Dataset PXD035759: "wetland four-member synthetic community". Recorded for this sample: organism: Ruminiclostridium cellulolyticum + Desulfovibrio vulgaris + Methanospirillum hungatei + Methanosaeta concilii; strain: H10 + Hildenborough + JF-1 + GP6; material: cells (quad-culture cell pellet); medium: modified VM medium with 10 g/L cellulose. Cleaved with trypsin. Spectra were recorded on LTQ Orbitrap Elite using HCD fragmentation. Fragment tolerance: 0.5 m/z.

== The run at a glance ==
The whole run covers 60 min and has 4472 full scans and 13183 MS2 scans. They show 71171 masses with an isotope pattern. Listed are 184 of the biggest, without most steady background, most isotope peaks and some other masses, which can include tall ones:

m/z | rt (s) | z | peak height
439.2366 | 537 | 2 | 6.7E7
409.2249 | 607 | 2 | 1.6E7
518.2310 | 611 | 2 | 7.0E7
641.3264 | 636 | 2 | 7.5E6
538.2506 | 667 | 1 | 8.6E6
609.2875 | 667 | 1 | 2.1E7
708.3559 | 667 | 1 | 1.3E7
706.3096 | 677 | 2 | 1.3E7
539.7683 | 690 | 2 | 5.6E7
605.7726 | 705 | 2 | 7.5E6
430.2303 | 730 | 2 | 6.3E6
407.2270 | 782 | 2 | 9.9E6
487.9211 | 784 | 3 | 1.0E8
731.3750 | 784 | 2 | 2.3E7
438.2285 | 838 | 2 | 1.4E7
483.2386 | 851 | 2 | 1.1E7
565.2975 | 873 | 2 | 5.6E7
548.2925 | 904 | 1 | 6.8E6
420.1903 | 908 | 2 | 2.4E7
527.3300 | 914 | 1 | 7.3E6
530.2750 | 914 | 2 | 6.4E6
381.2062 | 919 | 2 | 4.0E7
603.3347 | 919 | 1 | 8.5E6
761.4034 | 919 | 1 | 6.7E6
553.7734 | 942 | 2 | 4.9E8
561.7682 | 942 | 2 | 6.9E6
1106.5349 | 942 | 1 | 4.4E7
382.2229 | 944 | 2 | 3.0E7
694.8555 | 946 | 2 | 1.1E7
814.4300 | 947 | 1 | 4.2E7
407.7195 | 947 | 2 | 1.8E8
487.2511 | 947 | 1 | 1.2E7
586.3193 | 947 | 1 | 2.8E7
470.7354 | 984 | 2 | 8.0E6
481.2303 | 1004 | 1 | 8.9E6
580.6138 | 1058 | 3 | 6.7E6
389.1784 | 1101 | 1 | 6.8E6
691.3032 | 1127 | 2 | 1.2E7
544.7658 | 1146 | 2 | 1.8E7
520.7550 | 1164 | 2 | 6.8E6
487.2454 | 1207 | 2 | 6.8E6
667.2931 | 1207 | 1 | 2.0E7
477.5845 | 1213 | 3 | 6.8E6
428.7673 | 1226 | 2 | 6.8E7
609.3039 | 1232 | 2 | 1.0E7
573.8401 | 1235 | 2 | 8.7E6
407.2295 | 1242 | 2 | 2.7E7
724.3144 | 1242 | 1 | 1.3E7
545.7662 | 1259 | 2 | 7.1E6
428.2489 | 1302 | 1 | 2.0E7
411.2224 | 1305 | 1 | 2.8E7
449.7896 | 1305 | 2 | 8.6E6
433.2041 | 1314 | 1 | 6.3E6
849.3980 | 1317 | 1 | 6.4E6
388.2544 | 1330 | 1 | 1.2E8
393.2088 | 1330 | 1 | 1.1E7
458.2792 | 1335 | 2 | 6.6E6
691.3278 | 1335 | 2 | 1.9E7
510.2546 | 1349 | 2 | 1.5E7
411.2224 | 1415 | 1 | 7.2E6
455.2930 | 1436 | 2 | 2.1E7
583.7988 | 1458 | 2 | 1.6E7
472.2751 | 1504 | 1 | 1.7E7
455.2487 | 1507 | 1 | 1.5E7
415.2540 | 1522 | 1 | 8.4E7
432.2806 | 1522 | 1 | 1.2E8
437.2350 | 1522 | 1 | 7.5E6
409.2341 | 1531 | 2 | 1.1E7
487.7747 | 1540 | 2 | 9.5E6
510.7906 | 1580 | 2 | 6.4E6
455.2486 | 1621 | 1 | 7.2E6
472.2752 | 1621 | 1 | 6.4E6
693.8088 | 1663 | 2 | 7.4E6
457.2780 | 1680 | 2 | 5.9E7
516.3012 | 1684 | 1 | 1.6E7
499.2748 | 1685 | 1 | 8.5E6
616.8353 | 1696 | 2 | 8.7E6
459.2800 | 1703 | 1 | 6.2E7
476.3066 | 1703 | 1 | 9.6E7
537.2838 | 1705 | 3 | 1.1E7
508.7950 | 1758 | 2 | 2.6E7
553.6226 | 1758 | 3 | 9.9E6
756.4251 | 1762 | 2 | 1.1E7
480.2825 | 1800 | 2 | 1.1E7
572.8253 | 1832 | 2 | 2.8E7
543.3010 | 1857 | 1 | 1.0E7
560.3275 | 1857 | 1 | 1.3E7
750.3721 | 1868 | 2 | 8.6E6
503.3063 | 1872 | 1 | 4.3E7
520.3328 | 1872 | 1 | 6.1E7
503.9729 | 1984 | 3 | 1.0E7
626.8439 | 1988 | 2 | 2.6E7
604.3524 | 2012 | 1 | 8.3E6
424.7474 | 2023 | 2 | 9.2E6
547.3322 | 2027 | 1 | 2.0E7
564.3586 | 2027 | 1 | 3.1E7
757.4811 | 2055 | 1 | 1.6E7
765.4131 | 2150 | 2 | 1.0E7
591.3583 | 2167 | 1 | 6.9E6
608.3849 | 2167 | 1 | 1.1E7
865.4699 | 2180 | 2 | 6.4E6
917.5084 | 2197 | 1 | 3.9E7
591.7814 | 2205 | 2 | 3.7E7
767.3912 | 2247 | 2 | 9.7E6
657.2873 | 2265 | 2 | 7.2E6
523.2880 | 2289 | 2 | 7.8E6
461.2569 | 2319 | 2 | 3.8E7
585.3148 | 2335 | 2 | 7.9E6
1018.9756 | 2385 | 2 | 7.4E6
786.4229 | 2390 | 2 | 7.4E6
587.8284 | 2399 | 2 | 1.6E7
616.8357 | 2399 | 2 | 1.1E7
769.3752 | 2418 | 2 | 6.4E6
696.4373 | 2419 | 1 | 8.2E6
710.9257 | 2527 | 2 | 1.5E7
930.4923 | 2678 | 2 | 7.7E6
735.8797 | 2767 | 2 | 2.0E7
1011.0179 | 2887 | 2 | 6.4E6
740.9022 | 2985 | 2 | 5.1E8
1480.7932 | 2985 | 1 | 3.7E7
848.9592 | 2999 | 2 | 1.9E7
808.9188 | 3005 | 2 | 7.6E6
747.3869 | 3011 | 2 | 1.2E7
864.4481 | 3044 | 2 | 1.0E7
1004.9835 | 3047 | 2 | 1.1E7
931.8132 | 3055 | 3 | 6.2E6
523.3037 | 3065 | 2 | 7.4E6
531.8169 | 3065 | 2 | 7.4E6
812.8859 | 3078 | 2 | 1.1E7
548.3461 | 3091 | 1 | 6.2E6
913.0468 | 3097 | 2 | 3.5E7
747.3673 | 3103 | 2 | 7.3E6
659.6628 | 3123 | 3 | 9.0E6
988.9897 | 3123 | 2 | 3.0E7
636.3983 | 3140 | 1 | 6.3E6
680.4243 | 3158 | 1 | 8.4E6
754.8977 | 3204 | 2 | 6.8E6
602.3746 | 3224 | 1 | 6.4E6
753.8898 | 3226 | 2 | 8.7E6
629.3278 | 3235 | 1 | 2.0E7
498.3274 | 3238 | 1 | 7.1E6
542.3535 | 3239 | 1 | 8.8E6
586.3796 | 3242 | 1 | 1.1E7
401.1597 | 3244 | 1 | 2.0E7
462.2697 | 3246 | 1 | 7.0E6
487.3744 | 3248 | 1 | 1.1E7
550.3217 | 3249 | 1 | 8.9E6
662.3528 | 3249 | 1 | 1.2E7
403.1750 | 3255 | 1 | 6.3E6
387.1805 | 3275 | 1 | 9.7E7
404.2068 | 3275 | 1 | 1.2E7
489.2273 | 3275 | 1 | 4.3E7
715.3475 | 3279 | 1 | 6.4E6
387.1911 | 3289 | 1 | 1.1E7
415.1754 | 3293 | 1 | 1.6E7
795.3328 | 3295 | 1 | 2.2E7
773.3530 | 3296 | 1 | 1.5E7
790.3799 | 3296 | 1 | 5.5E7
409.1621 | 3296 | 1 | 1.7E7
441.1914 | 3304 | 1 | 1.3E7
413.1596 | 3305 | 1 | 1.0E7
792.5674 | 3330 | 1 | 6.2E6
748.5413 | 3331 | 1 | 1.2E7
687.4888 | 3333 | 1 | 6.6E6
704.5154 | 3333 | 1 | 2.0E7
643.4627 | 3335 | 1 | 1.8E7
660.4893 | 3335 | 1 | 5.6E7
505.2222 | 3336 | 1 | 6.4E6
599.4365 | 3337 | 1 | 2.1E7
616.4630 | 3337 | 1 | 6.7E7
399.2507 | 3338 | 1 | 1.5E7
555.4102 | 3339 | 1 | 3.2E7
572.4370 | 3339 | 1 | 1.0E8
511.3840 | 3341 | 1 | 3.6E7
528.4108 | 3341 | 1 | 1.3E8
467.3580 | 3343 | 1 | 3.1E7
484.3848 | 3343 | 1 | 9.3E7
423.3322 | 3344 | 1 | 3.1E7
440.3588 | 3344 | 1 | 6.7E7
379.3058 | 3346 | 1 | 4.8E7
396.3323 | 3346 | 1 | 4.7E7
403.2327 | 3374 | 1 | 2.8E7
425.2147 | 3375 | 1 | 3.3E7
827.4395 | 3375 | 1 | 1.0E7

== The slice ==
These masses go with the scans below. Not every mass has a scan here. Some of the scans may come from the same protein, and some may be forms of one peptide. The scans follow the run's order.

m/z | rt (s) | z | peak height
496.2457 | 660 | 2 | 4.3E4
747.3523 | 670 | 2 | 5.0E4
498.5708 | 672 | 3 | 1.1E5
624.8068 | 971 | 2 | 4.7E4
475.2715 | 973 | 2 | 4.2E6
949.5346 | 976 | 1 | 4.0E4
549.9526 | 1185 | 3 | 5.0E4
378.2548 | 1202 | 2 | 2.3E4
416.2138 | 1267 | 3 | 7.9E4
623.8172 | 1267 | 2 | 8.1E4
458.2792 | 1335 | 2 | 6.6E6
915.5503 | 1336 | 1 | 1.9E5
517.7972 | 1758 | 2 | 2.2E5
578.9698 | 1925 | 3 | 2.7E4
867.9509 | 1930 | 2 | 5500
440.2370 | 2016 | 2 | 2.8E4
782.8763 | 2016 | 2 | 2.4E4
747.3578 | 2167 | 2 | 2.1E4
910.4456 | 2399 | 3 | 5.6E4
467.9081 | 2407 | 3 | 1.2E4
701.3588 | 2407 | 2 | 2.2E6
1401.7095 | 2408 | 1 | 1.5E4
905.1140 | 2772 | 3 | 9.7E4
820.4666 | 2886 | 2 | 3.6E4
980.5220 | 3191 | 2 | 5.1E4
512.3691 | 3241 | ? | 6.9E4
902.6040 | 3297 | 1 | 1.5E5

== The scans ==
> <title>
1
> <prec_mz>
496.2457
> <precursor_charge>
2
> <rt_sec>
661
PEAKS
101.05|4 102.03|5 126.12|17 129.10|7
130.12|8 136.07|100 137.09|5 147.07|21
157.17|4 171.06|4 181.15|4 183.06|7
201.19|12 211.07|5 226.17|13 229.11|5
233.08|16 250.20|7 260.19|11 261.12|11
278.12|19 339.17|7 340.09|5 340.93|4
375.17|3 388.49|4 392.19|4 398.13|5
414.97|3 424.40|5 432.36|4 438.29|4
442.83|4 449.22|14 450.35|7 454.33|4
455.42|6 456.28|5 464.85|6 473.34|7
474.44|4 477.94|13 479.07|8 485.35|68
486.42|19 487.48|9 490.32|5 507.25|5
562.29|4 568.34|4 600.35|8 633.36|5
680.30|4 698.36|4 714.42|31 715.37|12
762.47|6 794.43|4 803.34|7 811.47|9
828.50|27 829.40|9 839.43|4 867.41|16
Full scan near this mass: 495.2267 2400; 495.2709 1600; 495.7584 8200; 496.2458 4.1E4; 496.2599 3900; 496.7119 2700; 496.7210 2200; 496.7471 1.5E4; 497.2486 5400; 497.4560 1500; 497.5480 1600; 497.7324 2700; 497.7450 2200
Annotation:
129.10 → y(1)-18
130.12 → y(1)-17
147.07 → y(1)
250.20 → a(2)
260.19 → y(2)
261.12 → b(2)-17
278.12 → b(2)
375.17 → b(3)-17
392.19 → b(3)
485.35 → y(4)
486.42 → y(4) 13C
507.25 → b(4)
600.35 → y(5)
714.42 → y(6)
715.37 → y(6) 13C
811.47 → y(7)-17
828.50 → y(7)
829.40 → y(7) 13C
Interpretation: YNNDPQIK (very high)

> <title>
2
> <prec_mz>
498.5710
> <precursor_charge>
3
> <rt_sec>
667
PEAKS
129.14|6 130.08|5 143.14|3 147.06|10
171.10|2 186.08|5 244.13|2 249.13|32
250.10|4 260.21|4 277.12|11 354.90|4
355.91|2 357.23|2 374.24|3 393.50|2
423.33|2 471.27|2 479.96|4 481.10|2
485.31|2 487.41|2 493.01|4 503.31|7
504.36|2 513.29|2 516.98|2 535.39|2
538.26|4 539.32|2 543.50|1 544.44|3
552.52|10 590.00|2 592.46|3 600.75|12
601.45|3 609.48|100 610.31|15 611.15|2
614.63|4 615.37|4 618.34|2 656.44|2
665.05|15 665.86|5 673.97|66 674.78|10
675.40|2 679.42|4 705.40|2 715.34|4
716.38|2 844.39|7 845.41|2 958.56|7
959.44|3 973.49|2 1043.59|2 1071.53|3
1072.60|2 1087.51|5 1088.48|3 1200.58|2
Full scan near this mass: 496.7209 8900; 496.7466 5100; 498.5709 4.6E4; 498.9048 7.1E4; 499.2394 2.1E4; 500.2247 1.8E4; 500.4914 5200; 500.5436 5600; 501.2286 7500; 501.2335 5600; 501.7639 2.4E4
Annotation:
129.14 → y(1)-18
147.06 → y(1)
249.13 → a(2)
260.21 → y(2)
277.12 → b(2)
485.31 → y(4)-18
503.31 → y(4)
504.36 → y(4) 13C
516.98 → y(9)^2
552.52 → y(10)^2
600.75 → y(11)-17^2 or y(11)-18^2
609.48 → y(11)^2
665.05 → y(12)-18^2
673.97 → y(12)^2
675.40 → b(6)
705.40 → y(6)
Interpretation: FENARGNSDENIK (very high)

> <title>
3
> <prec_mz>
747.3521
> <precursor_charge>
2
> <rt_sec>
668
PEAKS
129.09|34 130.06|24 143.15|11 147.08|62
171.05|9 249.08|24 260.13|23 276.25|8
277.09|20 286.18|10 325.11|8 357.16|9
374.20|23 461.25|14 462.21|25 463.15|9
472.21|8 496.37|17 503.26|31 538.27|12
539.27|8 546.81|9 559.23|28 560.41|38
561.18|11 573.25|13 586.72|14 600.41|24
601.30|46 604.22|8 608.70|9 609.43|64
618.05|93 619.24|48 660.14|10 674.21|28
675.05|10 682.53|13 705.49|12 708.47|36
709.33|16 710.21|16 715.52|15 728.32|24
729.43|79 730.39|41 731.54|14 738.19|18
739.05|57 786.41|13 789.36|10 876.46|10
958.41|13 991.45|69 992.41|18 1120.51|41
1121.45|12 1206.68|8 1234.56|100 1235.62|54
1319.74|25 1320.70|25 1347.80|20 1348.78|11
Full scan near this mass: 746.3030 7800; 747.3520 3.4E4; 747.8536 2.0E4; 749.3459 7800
The same neutral mass as scan 2, in a different charge state and at about the same time. The peaks in common include that scan's b(2), y(1), y(2), y(4) and y(11)^2.
Annotation:
129.09 → y(1)-18
147.08 → y(1)
249.08 → a(2)
260.13 → y(2)
277.09 → b(2)
357.16 → y(3)-17
374.20 → y(3)
462.21 → b(4)
463.15 → b(4) 13C
496.37 → b(9)^2
503.26 → y(4)
601.30 → b(5)-17 or y(5)-17
609.43 → y(11)^2
738.19 → parent-18^2
789.36 → b(7)
876.46 → y(8) or b(8)
991.45 → b(9)
992.41 → b(9) 13C
1120.51 → b(10)
1121.45 → b(10) 13C
1234.56 → b(11)
1235.62 → b(11) 13C
Interpretation: FENARGNSDENIK (very high)

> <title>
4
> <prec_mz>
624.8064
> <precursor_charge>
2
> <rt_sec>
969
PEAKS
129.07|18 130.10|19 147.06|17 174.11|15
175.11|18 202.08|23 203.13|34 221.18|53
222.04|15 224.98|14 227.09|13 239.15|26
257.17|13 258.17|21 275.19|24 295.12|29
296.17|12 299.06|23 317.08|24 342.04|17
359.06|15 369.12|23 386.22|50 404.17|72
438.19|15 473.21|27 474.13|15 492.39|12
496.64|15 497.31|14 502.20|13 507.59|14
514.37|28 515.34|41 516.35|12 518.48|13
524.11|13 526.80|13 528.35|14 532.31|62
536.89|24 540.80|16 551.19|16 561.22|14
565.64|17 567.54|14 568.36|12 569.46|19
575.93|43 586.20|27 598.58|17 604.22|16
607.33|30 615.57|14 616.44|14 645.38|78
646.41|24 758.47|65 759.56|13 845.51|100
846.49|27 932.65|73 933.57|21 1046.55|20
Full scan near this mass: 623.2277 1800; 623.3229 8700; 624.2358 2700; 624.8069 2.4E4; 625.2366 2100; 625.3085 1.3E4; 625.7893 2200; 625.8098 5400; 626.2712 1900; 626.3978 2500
Annotation:
130.10 → y(1)-17
147.06 → y(1)
175.11 → a(2)
203.13 → b(2)
257.17 → y(2)-18
258.17 → y(2)-17
275.19 → y(2)
299.06 → b(3)-18
317.08 → b(3)
386.22 → y(3)-18 or b(4)-18
404.17 → b(4) or y(3)
473.21 → b(5)-18
514.37 → y(4)-18
532.31 → y(4)
567.54 → y(10)^2
586.20 → b(6)-18
604.22 → b(6)
645.38 → y(5)
646.41 → y(5) 13C
758.47 → y(6)
759.56 → y(6) 13C
845.51 → y(7)
846.49 → y(7) 13C
932.65 → y(8)
933.57 → y(8) 13C
1046.55 → y(9)
Interpretation: DSNSSLLQQ(deam)QK (high)

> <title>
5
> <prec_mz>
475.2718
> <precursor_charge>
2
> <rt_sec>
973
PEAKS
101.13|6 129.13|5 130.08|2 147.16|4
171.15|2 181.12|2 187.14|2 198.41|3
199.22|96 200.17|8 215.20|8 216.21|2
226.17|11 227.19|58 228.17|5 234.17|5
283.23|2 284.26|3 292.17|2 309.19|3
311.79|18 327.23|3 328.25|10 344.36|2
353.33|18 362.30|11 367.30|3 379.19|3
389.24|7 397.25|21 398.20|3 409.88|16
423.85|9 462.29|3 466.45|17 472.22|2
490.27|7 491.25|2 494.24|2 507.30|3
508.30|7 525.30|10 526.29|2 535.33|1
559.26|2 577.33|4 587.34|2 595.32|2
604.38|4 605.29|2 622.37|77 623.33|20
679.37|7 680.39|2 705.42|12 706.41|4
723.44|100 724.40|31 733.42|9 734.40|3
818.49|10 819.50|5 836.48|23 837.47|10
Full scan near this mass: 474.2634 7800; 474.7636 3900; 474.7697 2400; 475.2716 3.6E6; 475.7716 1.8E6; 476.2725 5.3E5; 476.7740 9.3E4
Annotation:
129.13 → y(1)-18
147.16 → y(1)
199.22 → a(2)
227.19 → b(2)
234.17 → y(2)
311.79 → y(5)^2
328.25 → b(3)
353.33 → y(6)-18^2
362.30 → y(6)^2
379.19 → y(3)-18
397.25 → y(3)
398.20 → y(3) 13C
409.88 → y(7)-18^2
466.45 → parent-18^2
507.30 → y(4)-18
508.30 → y(4)-17
525.30 → y(4)
526.29 → y(4) 13C
535.33 → b(5)-18
604.38 → y(5)-18
622.37 → y(5)
623.33 → y(5) 13C
705.42 → y(6)-18
723.44 → y(6)
724.40 → y(6) 13C
818.49 → y(7)-18
836.48 → y(7)
837.47 → y(7) 13C
Interpretation: ILTPQYSK (very high)

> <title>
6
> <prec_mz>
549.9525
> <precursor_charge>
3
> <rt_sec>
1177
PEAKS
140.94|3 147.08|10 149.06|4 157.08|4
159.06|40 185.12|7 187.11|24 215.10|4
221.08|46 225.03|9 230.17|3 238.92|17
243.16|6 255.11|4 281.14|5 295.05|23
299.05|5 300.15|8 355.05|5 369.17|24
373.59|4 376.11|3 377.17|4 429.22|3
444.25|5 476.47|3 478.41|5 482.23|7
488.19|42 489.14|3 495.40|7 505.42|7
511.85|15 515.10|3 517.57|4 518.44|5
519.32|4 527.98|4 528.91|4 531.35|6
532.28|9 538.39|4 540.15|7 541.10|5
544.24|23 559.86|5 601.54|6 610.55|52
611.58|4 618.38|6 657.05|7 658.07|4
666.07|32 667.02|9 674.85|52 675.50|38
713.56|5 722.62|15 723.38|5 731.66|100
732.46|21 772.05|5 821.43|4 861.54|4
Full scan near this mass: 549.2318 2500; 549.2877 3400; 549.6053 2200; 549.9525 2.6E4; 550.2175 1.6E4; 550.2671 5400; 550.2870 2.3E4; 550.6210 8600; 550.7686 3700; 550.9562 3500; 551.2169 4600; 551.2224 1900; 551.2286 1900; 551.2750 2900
Annotation:
147.08 → y(1)
159.06 → a(2)
187.11 → b(2)
300.15 → b(3)
377.17 → y(3)
429.22 → b(4)
488.19 → y(12)^3
505.42 → y(4)
511.85 → y(13)^3
544.24 → parent-18^3
559.86 → y(9)^2
610.55 → y(10)^2
618.38 → y(5)
666.07 → y(11)-18^2
674.85 → y(11)^2
722.62 → y(12)-18^2
731.66 → y(12)^2
861.54 → y(7)
Interpretation: DALETEKDKLQTEK (very high)

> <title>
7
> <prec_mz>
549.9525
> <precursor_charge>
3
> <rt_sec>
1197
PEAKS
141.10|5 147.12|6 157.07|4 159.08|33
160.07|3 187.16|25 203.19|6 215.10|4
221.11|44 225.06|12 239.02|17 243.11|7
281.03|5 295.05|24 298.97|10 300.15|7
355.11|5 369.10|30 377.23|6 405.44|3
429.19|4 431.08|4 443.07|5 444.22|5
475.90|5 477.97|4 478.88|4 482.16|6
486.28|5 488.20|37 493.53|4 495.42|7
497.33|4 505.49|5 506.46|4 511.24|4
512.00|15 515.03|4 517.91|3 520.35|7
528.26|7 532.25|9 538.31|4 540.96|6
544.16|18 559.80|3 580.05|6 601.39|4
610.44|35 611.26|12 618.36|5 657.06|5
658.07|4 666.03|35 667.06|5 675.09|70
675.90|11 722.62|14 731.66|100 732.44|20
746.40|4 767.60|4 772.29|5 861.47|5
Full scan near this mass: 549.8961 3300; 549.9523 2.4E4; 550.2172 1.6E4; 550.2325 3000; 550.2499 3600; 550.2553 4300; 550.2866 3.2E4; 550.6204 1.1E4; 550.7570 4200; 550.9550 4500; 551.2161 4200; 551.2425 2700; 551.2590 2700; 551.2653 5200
The same precursor as scan 6 and at about the same time. Shared peaks include that scan's y(3), y(5), y(7), y(9)^2, y(10)^2, y(11)^2, y(12)^2 and y(12)^3.
Annotation:
147.12 → y(1)
159.08 → a(2)
187.16 → b(2)
377.23 → y(3)
429.19 → b(4)
488.20 → y(12)^3
544.16 → parent-18^3
559.80 → y(9)^2
610.44 → y(10)^2
618.36 → y(5)
666.03 → y(11)-18^2
675.09 → y(11)^2
722.62 → y(12)-18^2
731.66 → y(12)^2
746.40 → y(6)
861.47 → y(7)
Interpretation: DALETEKDKLQTEK (very high)

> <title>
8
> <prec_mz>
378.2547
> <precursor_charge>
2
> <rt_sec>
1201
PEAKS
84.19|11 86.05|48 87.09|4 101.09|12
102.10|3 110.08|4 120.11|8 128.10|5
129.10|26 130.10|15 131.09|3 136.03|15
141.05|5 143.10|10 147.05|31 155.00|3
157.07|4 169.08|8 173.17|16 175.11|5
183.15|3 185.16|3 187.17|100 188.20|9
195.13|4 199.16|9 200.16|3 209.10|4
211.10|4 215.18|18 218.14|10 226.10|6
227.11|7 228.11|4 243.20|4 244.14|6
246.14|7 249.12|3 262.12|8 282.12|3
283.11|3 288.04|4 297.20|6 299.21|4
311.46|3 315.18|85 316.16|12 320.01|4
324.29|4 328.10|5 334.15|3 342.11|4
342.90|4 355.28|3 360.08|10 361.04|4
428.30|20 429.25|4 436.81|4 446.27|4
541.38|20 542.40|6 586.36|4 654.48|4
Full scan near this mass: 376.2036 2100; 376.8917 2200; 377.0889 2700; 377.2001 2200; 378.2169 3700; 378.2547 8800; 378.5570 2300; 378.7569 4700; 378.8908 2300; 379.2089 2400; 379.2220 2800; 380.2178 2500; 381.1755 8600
Annotation:
86.05 → imm(L/I)
129.10 → y(1)-18
147.05 → y(1)
187.17 → a(2)
215.18 → b(2)
218.14 → y(2)
297.20 → y(3)-18
315.18 → y(3)
428.30 → y(4)
429.25 → y(4) 13C
541.38 → y(5)
542.40 → y(5) 13C
654.48 → y(6)
Interpretation: TLILPAK (very high)

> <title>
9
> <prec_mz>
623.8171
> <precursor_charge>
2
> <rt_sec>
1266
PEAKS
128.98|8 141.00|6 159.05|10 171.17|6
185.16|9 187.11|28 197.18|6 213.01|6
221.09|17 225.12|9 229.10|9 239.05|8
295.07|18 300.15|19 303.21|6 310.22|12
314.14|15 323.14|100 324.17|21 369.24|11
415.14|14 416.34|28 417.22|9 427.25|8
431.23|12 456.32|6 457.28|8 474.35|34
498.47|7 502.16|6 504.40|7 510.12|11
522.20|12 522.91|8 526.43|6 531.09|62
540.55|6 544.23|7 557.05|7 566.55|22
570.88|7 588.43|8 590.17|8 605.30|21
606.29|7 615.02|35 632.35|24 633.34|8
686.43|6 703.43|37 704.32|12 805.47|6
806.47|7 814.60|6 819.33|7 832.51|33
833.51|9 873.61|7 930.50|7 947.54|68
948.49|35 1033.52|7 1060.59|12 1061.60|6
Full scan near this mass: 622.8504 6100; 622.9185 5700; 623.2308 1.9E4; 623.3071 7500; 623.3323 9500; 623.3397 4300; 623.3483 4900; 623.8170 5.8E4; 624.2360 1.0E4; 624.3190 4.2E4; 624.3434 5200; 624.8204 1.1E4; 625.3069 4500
Annotation:
159.05 → a(2)
187.11 → b(2)
300.15 → b(3)
303.21 → y(2)
415.14 → b(4)
416.34 → y(3)
417.22 → y(3) 13C
474.35 → y(8)^2
531.09 → y(9)^2
544.23 → b(5)
566.55 → y(10)^2
615.02 → parent-18^2
632.35 → y(5)
633.34 → y(5) 13C
686.43 → y(6)-17
703.43 → y(6)
704.32 → y(6) 13C
814.60 → y(7)-18
832.51 → y(7)
833.51 → y(7) 13C
930.50 → y(8)-17
947.54 → y(8)
948.49 → y(8) 13C
1060.59 → y(9)
1061.60 → y(9) 13C
Interpretation: DAIDEATDLRK (very high)

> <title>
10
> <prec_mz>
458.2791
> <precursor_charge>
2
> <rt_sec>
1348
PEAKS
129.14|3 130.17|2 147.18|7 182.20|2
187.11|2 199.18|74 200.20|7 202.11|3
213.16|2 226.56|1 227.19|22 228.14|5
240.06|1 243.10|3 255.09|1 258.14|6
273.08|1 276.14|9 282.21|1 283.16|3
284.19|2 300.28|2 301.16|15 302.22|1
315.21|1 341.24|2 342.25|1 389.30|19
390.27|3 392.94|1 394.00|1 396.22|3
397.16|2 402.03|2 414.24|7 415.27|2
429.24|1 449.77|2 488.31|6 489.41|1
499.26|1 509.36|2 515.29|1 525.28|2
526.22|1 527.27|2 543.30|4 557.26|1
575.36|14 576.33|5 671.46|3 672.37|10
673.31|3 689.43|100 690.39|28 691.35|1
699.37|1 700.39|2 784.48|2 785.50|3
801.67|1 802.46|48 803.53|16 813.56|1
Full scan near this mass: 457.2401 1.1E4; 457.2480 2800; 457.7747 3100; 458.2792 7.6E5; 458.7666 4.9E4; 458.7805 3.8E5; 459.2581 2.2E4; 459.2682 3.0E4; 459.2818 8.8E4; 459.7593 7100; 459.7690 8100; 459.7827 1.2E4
Annotation:
129.14 → y(1)-18
147.18 → y(1)
199.18 → a(2)
227.19 → b(2)
258.14 → y(2)-18
276.14 → y(2)
341.24 → b(3)
389.30 → y(3)
390.27 → y(3) 13C
488.31 → y(4)
489.41 → y(4) 13C
575.36 → y(5)
576.33 → y(5) 13C
671.46 → y(6)-18
672.37 → y(6)-17
673.31 → y(6)-17 13C
689.43 → y(6)
690.39 → y(6) 13C
785.50 → y(7)-17
802.46 → y(7)
803.53 → y(7) 13C
Interpretation: ILNSVLEK (very high)

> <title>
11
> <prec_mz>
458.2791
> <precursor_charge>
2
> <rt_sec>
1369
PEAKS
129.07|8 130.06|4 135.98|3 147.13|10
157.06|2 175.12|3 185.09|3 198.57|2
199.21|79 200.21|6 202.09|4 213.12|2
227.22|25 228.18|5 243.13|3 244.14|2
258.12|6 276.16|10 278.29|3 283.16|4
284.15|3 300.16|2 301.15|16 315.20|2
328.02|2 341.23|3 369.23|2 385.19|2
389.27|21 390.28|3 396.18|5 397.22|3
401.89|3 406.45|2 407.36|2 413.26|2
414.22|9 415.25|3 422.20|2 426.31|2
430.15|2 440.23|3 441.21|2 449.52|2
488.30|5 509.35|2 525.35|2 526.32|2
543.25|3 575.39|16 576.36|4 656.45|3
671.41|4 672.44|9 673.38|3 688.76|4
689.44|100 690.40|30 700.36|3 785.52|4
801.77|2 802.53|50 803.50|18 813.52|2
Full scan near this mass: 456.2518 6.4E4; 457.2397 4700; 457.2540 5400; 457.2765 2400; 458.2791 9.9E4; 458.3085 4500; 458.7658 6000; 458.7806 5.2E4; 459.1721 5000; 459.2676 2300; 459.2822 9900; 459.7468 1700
Same precursor as scan 10 and at about the same time. Shared peaks include that scan's b(3), y(1), y(2), y(3), y(4), y(5), y(6) and y(7).
Annotation:
147.13 → y(1)
199.21 → a(2)
227.22 → b(2)
276.16 → y(2)
341.23 → b(3)
389.27 → y(3)
390.28 → y(3) 13C
488.30 → y(4)
509.35 → b(5)-18
575.39 → y(5)
576.36 → y(5) 13C
671.41 → y(6)-18
672.44 → y(6)-17
673.38 → y(6)-17 13C
689.44 → y(6)
690.40 → y(6) 13C
785.52 → y(7)-17
802.53 → y(7)
803.50 → y(7) 13C
Interpretation: ILNSVLEK (very high)

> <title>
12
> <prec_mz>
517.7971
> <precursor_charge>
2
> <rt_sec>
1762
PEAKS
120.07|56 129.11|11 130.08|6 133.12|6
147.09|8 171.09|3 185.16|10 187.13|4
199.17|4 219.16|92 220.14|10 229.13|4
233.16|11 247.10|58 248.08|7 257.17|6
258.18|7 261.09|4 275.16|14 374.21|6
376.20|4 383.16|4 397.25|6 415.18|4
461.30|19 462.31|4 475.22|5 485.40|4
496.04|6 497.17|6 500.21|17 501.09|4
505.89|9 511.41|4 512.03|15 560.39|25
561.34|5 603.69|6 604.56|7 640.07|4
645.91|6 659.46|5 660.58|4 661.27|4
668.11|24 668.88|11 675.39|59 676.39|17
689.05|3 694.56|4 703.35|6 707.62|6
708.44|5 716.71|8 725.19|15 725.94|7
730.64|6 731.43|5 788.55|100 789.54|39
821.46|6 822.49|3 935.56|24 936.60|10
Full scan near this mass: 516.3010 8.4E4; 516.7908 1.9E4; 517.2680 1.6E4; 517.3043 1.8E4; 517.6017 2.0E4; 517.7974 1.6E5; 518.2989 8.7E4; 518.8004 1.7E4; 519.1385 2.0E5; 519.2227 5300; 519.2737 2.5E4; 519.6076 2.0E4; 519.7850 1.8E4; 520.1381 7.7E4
Annotation:
120.07 → imm(F)
129.11 → y(1)-18
147.09 → y(1)
219.16 → a(2)
229.13 → b(2)-18
247.10 → b(2)
257.17 → y(2)-18
258.18 → y(2)-17
275.16 → y(2)
374.21 → y(3)
461.30 → y(4)
462.31 → y(4) 13C
475.22 → b(4)
560.39 → y(5)
561.34 → y(5) 13C
675.39 → y(6)
676.39 → y(6) 13C
788.55 → y(7)
789.54 → y(7) 13C
935.56 → y(8)
936.60 → y(8) 13C
Interpretation: VFIDVSVQK (very high)

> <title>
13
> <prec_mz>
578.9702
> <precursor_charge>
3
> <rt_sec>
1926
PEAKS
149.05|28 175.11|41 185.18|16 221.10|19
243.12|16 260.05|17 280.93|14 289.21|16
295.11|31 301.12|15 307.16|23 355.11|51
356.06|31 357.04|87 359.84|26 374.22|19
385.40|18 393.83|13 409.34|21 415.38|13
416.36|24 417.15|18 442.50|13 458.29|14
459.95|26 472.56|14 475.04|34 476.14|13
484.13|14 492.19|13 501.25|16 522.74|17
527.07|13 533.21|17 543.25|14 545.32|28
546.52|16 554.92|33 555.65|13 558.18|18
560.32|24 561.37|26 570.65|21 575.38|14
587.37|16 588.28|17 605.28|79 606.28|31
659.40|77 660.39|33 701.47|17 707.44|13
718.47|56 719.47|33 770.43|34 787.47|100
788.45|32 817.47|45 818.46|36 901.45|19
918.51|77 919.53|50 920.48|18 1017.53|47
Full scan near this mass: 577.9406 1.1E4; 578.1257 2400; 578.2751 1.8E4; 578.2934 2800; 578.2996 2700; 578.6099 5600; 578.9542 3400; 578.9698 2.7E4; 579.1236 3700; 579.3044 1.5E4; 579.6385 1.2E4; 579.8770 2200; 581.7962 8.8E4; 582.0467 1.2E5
Annotation:
175.11 → y(1)
243.12 → b(2)
359.84 → b(6)^2
409.34 → b(7)^2
416.36 → y(3)
458.29 → b(4)
459.95 → y(7)^2
475.04 → b(8)^2
545.32 → y(4)
588.28 → b(5)-17
605.28 → b(5)
606.28 → b(5) 13C
659.40 → y(5)
718.47 → b(6)
719.47 → b(6) 13C
770.43 → y(6)-17
787.47 → y(6)
788.45 → y(6) 13C
817.47 → b(7)
901.45 → y(7)-17
918.51 → y(7)
919.53 → y(7) 13C
1017.53 → y(8)
Interpretation: NKTNFLVMQNEQIR (very high)

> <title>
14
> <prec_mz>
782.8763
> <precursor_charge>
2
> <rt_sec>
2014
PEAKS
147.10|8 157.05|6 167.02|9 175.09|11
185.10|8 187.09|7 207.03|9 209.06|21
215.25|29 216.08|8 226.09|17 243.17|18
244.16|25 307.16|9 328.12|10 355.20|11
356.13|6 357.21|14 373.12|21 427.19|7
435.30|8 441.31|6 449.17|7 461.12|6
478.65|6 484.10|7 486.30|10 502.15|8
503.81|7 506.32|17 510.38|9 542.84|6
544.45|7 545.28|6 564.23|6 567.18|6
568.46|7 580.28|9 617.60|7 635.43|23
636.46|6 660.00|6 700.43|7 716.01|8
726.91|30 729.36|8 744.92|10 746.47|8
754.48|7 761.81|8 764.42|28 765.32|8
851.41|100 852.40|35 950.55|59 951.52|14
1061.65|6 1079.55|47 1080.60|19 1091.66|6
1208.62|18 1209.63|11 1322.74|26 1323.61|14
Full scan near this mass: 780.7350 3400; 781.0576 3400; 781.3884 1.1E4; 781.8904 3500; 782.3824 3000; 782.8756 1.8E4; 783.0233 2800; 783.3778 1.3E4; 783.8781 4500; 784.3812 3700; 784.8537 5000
Annotation:
157.05 → y(1)-18
175.09 → y(1)
215.25 → a(2)
243.17 → b(2)
357.21 → b(3)
435.30 → y(3)
486.30 → b(4)
506.32 → y(4)
635.43 → y(5)
636.46 → y(5) 13C
746.47 → y(6)-18
764.42 → y(6)
765.32 → y(6) 13C
851.41 → y(7)
852.40 → y(7) 13C
950.55 → y(8)
951.52 → y(8) 13C
1061.65 → y(9)-18
1079.55 → y(9)
1080.60 → y(9) 13C
1208.62 → y(10)
1209.63 → y(10) 13C
1322.74 → y(11)
1323.61 → y(11) 13C
Interpretation: LENEEVSEQ(deam)AFIR (very high)

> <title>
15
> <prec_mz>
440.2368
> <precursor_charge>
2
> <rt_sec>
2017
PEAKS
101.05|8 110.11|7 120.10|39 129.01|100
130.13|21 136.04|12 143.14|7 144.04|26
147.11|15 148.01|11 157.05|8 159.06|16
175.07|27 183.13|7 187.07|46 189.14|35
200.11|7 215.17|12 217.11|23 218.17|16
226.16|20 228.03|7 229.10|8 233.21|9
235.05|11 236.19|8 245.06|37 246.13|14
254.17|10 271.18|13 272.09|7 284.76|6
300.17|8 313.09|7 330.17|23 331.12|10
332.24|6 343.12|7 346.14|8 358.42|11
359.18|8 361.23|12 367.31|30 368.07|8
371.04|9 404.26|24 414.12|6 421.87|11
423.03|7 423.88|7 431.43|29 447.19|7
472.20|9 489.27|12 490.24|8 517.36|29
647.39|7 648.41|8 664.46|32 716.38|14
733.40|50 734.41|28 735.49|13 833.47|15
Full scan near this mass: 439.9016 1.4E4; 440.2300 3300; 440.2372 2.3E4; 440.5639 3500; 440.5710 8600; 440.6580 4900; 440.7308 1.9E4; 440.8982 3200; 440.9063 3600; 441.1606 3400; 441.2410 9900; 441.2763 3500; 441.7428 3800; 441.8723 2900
Annotation: -
Interpretation: no reliable match

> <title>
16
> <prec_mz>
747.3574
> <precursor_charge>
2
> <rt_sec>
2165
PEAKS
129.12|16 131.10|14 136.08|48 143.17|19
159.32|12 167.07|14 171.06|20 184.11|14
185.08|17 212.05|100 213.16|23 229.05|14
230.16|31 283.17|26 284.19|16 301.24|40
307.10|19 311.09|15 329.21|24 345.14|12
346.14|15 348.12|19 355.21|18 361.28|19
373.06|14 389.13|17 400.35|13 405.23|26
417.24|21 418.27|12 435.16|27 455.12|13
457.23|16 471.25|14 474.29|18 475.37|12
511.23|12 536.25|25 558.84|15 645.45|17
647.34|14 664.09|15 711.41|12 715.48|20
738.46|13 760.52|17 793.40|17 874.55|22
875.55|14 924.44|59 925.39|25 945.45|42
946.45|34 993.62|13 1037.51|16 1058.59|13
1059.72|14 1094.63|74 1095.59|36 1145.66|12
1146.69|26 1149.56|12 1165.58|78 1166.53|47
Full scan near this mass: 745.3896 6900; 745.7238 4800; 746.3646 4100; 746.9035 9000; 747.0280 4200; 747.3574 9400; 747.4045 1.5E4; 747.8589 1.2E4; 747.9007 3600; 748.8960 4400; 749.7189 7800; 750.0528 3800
Annotation:
129.12 → y(1)-18
131.10 → a(2)
212.05 → b(3)-18
230.16 → b(3)
301.24 → a(4)
329.21 → b(4)
348.12 → y(3)
400.35 → b(5)
405.23 → y(4)
457.23 → b(6)
536.25 → y(5)
647.34 → y(6)-17
738.46 → parent-18^2
793.40 → y(7)
924.44 → y(8)
925.39 → y(8) 13C
1037.51 → y(9)
1094.63 → y(10)
1095.59 → y(10) 13C
1146.69 → b(12)
1165.58 → y(11)
1166.53 → y(11) 13C
Interpretation: ASAVAGIMEQMGSNK (very high)

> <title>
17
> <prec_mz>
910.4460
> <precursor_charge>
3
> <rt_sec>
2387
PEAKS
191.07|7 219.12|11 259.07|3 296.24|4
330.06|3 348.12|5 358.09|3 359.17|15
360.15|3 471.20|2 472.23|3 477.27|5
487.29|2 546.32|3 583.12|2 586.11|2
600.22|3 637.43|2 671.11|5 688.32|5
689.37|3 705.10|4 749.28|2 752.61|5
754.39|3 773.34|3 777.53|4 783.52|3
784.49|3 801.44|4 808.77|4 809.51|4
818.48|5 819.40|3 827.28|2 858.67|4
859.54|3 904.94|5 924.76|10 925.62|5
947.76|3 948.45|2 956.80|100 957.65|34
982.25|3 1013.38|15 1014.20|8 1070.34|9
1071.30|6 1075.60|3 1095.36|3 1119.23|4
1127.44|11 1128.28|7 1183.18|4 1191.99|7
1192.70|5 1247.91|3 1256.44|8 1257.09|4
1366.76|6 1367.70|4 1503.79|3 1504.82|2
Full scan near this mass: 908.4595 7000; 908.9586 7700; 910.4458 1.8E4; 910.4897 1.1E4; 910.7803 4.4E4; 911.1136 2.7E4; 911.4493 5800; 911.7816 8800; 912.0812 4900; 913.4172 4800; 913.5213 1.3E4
Annotation:
191.07 → a(2)
219.12 → b(2)
330.06 → b(3)-18
348.12 → b(3)
359.17 → y(3)
360.15 → y(3) 13C
472.23 → y(4)
477.27 → b(4)
688.32 → b(6)-17
689.37 → b(6)-17 13C
749.28 → y(6)
752.61 → y(13)^2
784.49 → b(14)^2
818.48 → b(7)
858.67 → y(15)^2
956.80 → y(17)^2
1013.38 → y(18)^2
1070.34 → y(19)^2
1075.60 → y(9)
1127.44 → y(20)^2
1366.76 → y(12)
1367.70 → y(12) 13C
1503.79 → y(13)
1504.82 → y(13) 13C
Interpretation: FAEENNIPVVIHGM(ox)SPTQYNLPDK (very high)

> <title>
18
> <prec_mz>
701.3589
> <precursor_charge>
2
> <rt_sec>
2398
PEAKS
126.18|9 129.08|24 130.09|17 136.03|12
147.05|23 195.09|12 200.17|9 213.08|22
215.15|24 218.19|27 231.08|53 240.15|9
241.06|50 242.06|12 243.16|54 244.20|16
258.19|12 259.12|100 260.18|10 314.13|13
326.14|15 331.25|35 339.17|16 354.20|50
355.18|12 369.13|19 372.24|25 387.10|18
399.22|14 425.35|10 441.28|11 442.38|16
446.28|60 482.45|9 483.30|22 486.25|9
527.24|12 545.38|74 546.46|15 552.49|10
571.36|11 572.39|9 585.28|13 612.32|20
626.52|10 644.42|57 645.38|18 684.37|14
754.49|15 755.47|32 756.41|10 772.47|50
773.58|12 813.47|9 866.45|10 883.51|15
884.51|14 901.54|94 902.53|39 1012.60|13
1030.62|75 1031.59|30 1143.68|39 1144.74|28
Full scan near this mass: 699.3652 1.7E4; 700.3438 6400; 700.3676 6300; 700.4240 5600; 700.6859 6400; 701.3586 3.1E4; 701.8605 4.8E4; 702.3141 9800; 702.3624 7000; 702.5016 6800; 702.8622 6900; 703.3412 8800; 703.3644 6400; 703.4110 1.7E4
Annotation:
129.08 → y(1)-18
147.05 → y(1)
200.17 → y(2)-18
218.19 → y(2)
231.08 → a(2)
241.06 → b(2)-18
259.12 → b(2)
331.25 → y(3)
354.20 → b(3)-18
355.18 → b(3)-18 13C
372.24 → b(3)
446.28 → y(4)
483.30 → b(4)-18
545.38 → y(5)
546.46 → y(5) 13C
612.32 → b(5)-18
644.42 → y(6)
645.38 → y(6) 13C
754.49 → y(7)-18
755.47 → y(7)-17
756.41 → y(7)-17 13C
772.47 → y(7)
773.58 → y(7) 13C
883.51 → y(8)-18
901.54 → y(8)
902.53 → y(8) 13C
1012.60 → y(9)-18
1030.62 → y(9)
1031.59 → y(9) 13C
1143.68 → y(10)
1144.74 → y(10) 13C
Interpretation: EELEEQVVDLAK (very high)

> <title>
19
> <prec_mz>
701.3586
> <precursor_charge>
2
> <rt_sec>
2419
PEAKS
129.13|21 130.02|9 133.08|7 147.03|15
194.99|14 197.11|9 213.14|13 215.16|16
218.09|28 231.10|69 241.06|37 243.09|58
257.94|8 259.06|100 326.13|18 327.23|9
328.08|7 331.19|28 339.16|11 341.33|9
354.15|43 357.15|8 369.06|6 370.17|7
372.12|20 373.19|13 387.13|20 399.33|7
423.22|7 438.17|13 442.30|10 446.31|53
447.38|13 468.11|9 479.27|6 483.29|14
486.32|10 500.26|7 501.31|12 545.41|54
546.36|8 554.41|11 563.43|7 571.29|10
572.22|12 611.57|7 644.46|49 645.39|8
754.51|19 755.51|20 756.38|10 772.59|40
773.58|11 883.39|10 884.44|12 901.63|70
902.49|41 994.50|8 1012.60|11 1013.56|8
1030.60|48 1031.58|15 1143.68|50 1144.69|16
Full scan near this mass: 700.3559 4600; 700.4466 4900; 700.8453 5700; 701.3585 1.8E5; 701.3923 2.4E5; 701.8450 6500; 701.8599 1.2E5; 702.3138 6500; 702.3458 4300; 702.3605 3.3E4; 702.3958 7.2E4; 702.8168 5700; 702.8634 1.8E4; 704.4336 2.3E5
Same precursor as scan 18 and at about the same time. Recurring here: scan 18's y(3), y(4), y(5), y(6), y(7), y(8), y(9) and y(10).
Annotation:
129.13 → y(1)-18
147.03 → y(1)
218.09 → y(2)
231.10 → a(2)
241.06 → b(2)-18
259.06 → b(2)
331.19 → y(3)
354.15 → b(3)-18
372.12 → b(3)
446.31 → y(4)
447.38 → y(4) 13C
483.29 → b(4)-18
501.31 → b(4)
545.41 → y(5)
546.36 → y(5) 13C
563.43 → y(10)-18^2
644.46 → y(6)
645.39 → y(6) 13C
754.51 → y(7)-18
755.51 → y(7)-17
756.38 → y(7)-17 13C
772.59 → y(7)
773.58 → y(7) 13C
884.44 → y(8)-17
901.63 → y(8)
902.49 → y(8) 13C
1012.60 → y(9)-18
1013.56 → y(9)-18 13C
1030.60 → y(9)
1031.58 → y(9) 13C
1143.68 → y(10)
1144.69 → y(10) 13C
Interpretation: EELEEQVVDLAK (very high)

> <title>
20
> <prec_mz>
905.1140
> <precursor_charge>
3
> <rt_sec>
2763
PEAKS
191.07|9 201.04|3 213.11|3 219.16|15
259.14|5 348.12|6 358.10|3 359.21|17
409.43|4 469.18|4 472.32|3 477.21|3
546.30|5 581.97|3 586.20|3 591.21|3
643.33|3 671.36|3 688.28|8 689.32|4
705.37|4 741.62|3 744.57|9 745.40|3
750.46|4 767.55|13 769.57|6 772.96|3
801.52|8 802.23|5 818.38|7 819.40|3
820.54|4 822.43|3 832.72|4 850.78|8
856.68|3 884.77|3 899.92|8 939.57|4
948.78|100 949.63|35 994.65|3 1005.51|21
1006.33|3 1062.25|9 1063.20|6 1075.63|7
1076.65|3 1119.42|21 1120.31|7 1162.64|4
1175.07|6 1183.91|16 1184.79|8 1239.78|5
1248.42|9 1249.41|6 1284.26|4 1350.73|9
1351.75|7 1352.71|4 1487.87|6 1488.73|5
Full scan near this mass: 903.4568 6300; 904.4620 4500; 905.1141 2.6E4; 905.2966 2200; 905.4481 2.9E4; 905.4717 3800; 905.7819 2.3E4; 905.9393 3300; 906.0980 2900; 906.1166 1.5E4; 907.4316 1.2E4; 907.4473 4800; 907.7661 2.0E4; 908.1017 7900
Against scan 17, this peptide measures about 16.00 Da lighter. Recurring here: that scan's b(2), b(3), b(4), b(7), y(3), y(4) and y(9). Shifted by that mass, divided by the ion's charge: scan 17's y(12) to 1350.73, y(13) to 1487.87, y(13)^2 to 744.57, y(17)^2 to 948.78, y(18)^2 to 1005.51.
Annotation:
191.07 → a(2)
219.16 → b(2)
348.12 → b(3)
359.21 → y(3)
472.32 → y(4)
477.21 → b(4)
581.97 → y(10)^2
591.21 → b(5)
688.28 → b(6)-17
705.37 → b(6)
744.57 → y(13)^2
767.55 → b(14)-18^2
818.38 → b(7)
819.40 → b(7) 13C
939.57 → y(17)-18^2
948.78 → y(17)^2
1005.51 → y(18)^2
1062.25 → y(19)^2
1075.63 → y(9)
1076.65 → y(9) 13C
1119.42 → y(20)^2
1162.64 → y(10)
1183.91 → y(21)^2
1248.42 → y(22)^2
1350.73 → y(12)
1351.75 → y(12) 13C
1487.87 → y(13)
1488.73 → y(13) 13C
Interpretation: FAEENNIPVVIHGMSPTQYNLPDK (very high)

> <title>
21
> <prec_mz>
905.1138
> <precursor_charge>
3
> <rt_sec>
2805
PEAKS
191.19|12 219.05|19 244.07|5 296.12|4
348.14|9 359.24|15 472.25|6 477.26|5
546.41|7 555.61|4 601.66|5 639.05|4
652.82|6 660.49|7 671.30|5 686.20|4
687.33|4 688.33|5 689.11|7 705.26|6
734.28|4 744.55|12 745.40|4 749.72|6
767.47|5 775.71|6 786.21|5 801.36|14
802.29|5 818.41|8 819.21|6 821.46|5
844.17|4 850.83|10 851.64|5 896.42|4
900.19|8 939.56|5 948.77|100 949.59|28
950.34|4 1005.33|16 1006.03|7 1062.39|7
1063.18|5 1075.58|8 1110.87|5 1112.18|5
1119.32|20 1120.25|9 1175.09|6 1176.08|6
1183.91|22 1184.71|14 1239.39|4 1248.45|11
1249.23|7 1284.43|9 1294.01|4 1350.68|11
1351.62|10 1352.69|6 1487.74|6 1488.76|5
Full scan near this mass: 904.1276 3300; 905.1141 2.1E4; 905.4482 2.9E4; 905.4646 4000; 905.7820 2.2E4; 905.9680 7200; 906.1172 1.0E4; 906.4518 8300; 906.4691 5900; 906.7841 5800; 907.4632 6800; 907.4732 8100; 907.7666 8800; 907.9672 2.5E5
Same precursor as scan 20. Shared peaks include that scan's y(12), y(13), y(13)^2, y(17)^2, y(18)^2, y(20)^2, y(21)^2 and y(22)^2.
Annotation:
191.19 → a(2)
219.05 → b(2)
244.07 → y(2)-18
348.14 → b(3)
359.24 → y(3)
472.25 → y(4)
477.26 → b(4)
688.33 → b(6)-17
705.26 → b(6)
744.55 → y(13)^2
767.47 → b(14)-18^2
801.36 → b(7)-17 or y(14)^2
818.41 → b(7)
819.21 → b(7) 13C
900.19 → y(16)^2
939.56 → y(17)-18^2
948.77 → y(17)^2
1005.33 → y(18)^2
1075.58 → y(9)
1119.32 → y(20)^2
1183.91 → y(21)^2
1248.45 → y(22)^2
1284.43 → b(23)^2
1350.68 → y(12)
1351.62 → y(12) 13C
1487.74 → y(13)
1488.76 → y(13) 13C
Interpretation: FAEENNIPVVIHGMSPTQYNLPDK (very high)

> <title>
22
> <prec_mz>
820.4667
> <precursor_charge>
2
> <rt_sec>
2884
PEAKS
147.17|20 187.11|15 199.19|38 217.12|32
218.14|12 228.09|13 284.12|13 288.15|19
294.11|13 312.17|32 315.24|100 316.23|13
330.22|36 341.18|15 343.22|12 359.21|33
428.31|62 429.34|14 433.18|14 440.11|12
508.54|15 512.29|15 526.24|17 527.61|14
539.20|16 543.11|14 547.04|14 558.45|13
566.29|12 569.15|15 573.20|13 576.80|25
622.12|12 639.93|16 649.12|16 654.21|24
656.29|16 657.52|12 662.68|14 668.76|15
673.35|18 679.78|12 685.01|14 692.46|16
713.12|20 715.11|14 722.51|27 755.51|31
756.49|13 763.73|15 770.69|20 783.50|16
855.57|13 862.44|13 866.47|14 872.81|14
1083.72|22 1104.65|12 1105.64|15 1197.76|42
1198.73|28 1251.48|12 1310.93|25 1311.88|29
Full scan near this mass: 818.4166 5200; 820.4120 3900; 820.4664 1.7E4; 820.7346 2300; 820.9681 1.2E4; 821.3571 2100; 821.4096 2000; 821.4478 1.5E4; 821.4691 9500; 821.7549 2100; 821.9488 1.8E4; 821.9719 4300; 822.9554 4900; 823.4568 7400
Relative to scan 8, this peptide measures about 884.42 Da heavier. The peaks in common include that scan's y(1), y(3) and y(4).
Annotation:
147.17 → y(1)
199.19 → b(2)-18
217.12 → b(2)
312.17 → b(3)-18
315.24 → y(3)
330.22 → b(3)
428.31 → y(4)
429.34 → y(4) 13C
755.51 → y(7)
756.49 → y(7) 13C
1083.72 → y(10)
1197.76 → y(11)
1198.73 → y(11) 13C
1310.93 → y(12)
Interpretation: ESIINDNVTLILPAK (very high)

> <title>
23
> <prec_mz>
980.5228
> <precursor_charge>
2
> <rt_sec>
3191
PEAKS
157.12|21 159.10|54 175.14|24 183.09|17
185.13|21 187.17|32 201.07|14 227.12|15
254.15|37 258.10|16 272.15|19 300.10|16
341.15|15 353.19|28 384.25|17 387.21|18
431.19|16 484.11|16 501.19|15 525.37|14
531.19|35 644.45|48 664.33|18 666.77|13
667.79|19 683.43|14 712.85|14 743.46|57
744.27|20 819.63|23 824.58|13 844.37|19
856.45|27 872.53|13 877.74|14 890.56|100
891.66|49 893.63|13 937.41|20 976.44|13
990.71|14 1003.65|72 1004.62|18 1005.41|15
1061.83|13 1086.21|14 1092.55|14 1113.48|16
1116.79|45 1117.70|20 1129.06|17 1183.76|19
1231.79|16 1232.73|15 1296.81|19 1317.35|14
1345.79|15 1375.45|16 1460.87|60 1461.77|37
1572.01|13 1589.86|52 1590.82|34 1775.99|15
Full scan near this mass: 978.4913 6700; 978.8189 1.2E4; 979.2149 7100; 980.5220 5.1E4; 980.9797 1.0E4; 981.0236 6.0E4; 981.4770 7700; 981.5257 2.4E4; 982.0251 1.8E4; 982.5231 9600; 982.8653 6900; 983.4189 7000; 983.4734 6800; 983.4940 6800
Annotation:
157.12 → y(1)-18 or a(2)
175.14 → y(1)
185.13 → b(2)
254.15 → b(3)-18
272.15 → b(3)
353.19 → b(4)-18
531.19 → y(4)
644.45 → y(5)
743.46 → y(6)
744.27 → y(6) 13C
844.37 → b(8)
872.53 → y(7)-18
890.56 → y(7)
891.66 → y(7) 13C
1003.65 → y(8)
1004.62 → y(8) 13C
1116.79 → y(9)
1117.70 → y(9) 13C
1231.79 → y(10)
1232.73 → y(10) 13C
1345.79 → y(11)
1460.87 → y(12)
1461.77 → y(12) 13C
1589.86 → y(13)
1590.82 → y(13) 13C
1775.99 → y(15)
Interpretation: ALSVEDNDLLFVLNELR (very high)

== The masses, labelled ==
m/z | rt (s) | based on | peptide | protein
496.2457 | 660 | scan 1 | YNNDPQIK | Asparagine synthetase domain-containing protein (B8I986)
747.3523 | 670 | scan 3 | FENARGNSDENIK | Division initiation protein (B8I727)
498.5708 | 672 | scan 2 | FENARGNSDENIK | Division initiation protein (B8I727)
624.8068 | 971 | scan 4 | DSNSSLLQQ(deam)QK | Magnesium transporter MgtE intracellular domain-containing protein (B8I3P9)
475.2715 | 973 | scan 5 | ILTPQYSK | Uncharacterized protein (B8I1J0)
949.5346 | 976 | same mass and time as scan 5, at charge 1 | ILTPQYSK | Uncharacterized protein (B8I1J0)
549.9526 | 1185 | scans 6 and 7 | DALETEKDKLQTEK | Magnesium transporter MgtE intracellular domain-containing protein (B8I3P9)
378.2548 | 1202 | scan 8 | TLILPAK | Putative anti-sigma regulatory factor, serine/threonine protein kinase (B8I5W7)
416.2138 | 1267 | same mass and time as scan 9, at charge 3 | DAIDEATDLRK | Uncharacterized protein (B8I1J0)
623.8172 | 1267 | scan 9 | DAIDEATDLRK | Uncharacterized protein (B8I1J0)
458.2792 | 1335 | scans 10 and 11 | ILNSVLEK | Asparagine synthetase domain-containing protein (B8I986)
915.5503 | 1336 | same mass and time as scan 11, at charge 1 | ILNSVLEK | Asparagine synthetase domain-containing protein (B8I986)
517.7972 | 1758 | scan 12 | VFIDVSVQK | Division initiation protein (B8I727)
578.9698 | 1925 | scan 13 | NKTNFLVMQNEQIR | Uncharacterized protein (B8I1J0)
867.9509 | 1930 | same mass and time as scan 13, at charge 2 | NKTNFLVMQNEQIR | Uncharacterized protein (B8I1J0)
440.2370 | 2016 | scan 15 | not assigned | -
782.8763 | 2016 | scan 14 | LENEEVSEQ(deam)AFIR | Asparagine synthetase domain-containing protein (B8I986)
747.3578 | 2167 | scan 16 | ASAVAGIMEQMGSNK | Magnesium transporter MgtE intracellular domain-containing protein (B8I3P9)
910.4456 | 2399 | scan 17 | FAEENNIPVVIHGM(ox)SPTQYNLPDK | Asparagine synthetase domain-containing protein (B8I986)
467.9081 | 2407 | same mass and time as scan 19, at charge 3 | EELEEQVVDLAK | Magnesium transporter MgtE intracellular domain-containing protein (B8I3P9)
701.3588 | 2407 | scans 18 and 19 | EELEEQVVDLAK | Magnesium transporter MgtE intracellular domain-containing protein (B8I3P9)
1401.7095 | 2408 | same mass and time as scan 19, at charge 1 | EELEEQVVDLAK | Magnesium transporter MgtE intracellular domain-containing protein (B8I3P9)
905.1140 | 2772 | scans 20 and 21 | FAEENNIPVVIHGMSPTQYNLPDK | Asparagine synthetase domain-containing protein (B8I986)
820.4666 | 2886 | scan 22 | ESIINDNVTLILPAK | Putative anti-sigma regulatory factor, serine/threonine protein kinase (B8I5W7)
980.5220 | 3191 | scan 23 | ALSVEDNDLLFVLNELR | Division initiation protein (B8I727)
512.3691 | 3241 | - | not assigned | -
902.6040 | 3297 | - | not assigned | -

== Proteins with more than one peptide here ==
- Scans 1, 10, 11, 14, 17, 20 and 21: 4 peptides of Asparagine synthetase domain-containing protein (Ccel_0984, B8I986). These scans cover residues 16-23, 133-169 and 195-202 of its 329 residues.
- Scans 2, 3, 12 and 23: 3 peptides of Division initiation protein (Ccel_0570, B8I727). These scans cover residues 75-87, 119-135 and 202-210 of its 236 residues.
- Scans 4, 6, 7, 16, 18 and 19: 4 peptides of Magnesium transporter MgtE intracellular domain-containing protein (Ccel_2046, B8I3P9). These scans cover residues 114-125, 138-162 and 225-239 of its 289 residues.
- Scans 5, 9 and 13: 3 peptides of Uncharacterized protein (Ccel_3336, B8I1J0). These scans cover residues 76-83, 293-303 and 325-338 of its 352 residues.
- Scans 8 and 22: 2 peptides of Putative anti-sigma regulatory factor, serine/threonine protein kinase (Ccel_0399, B8I5W7). These scans cover residues 2-16 of its 128 residues.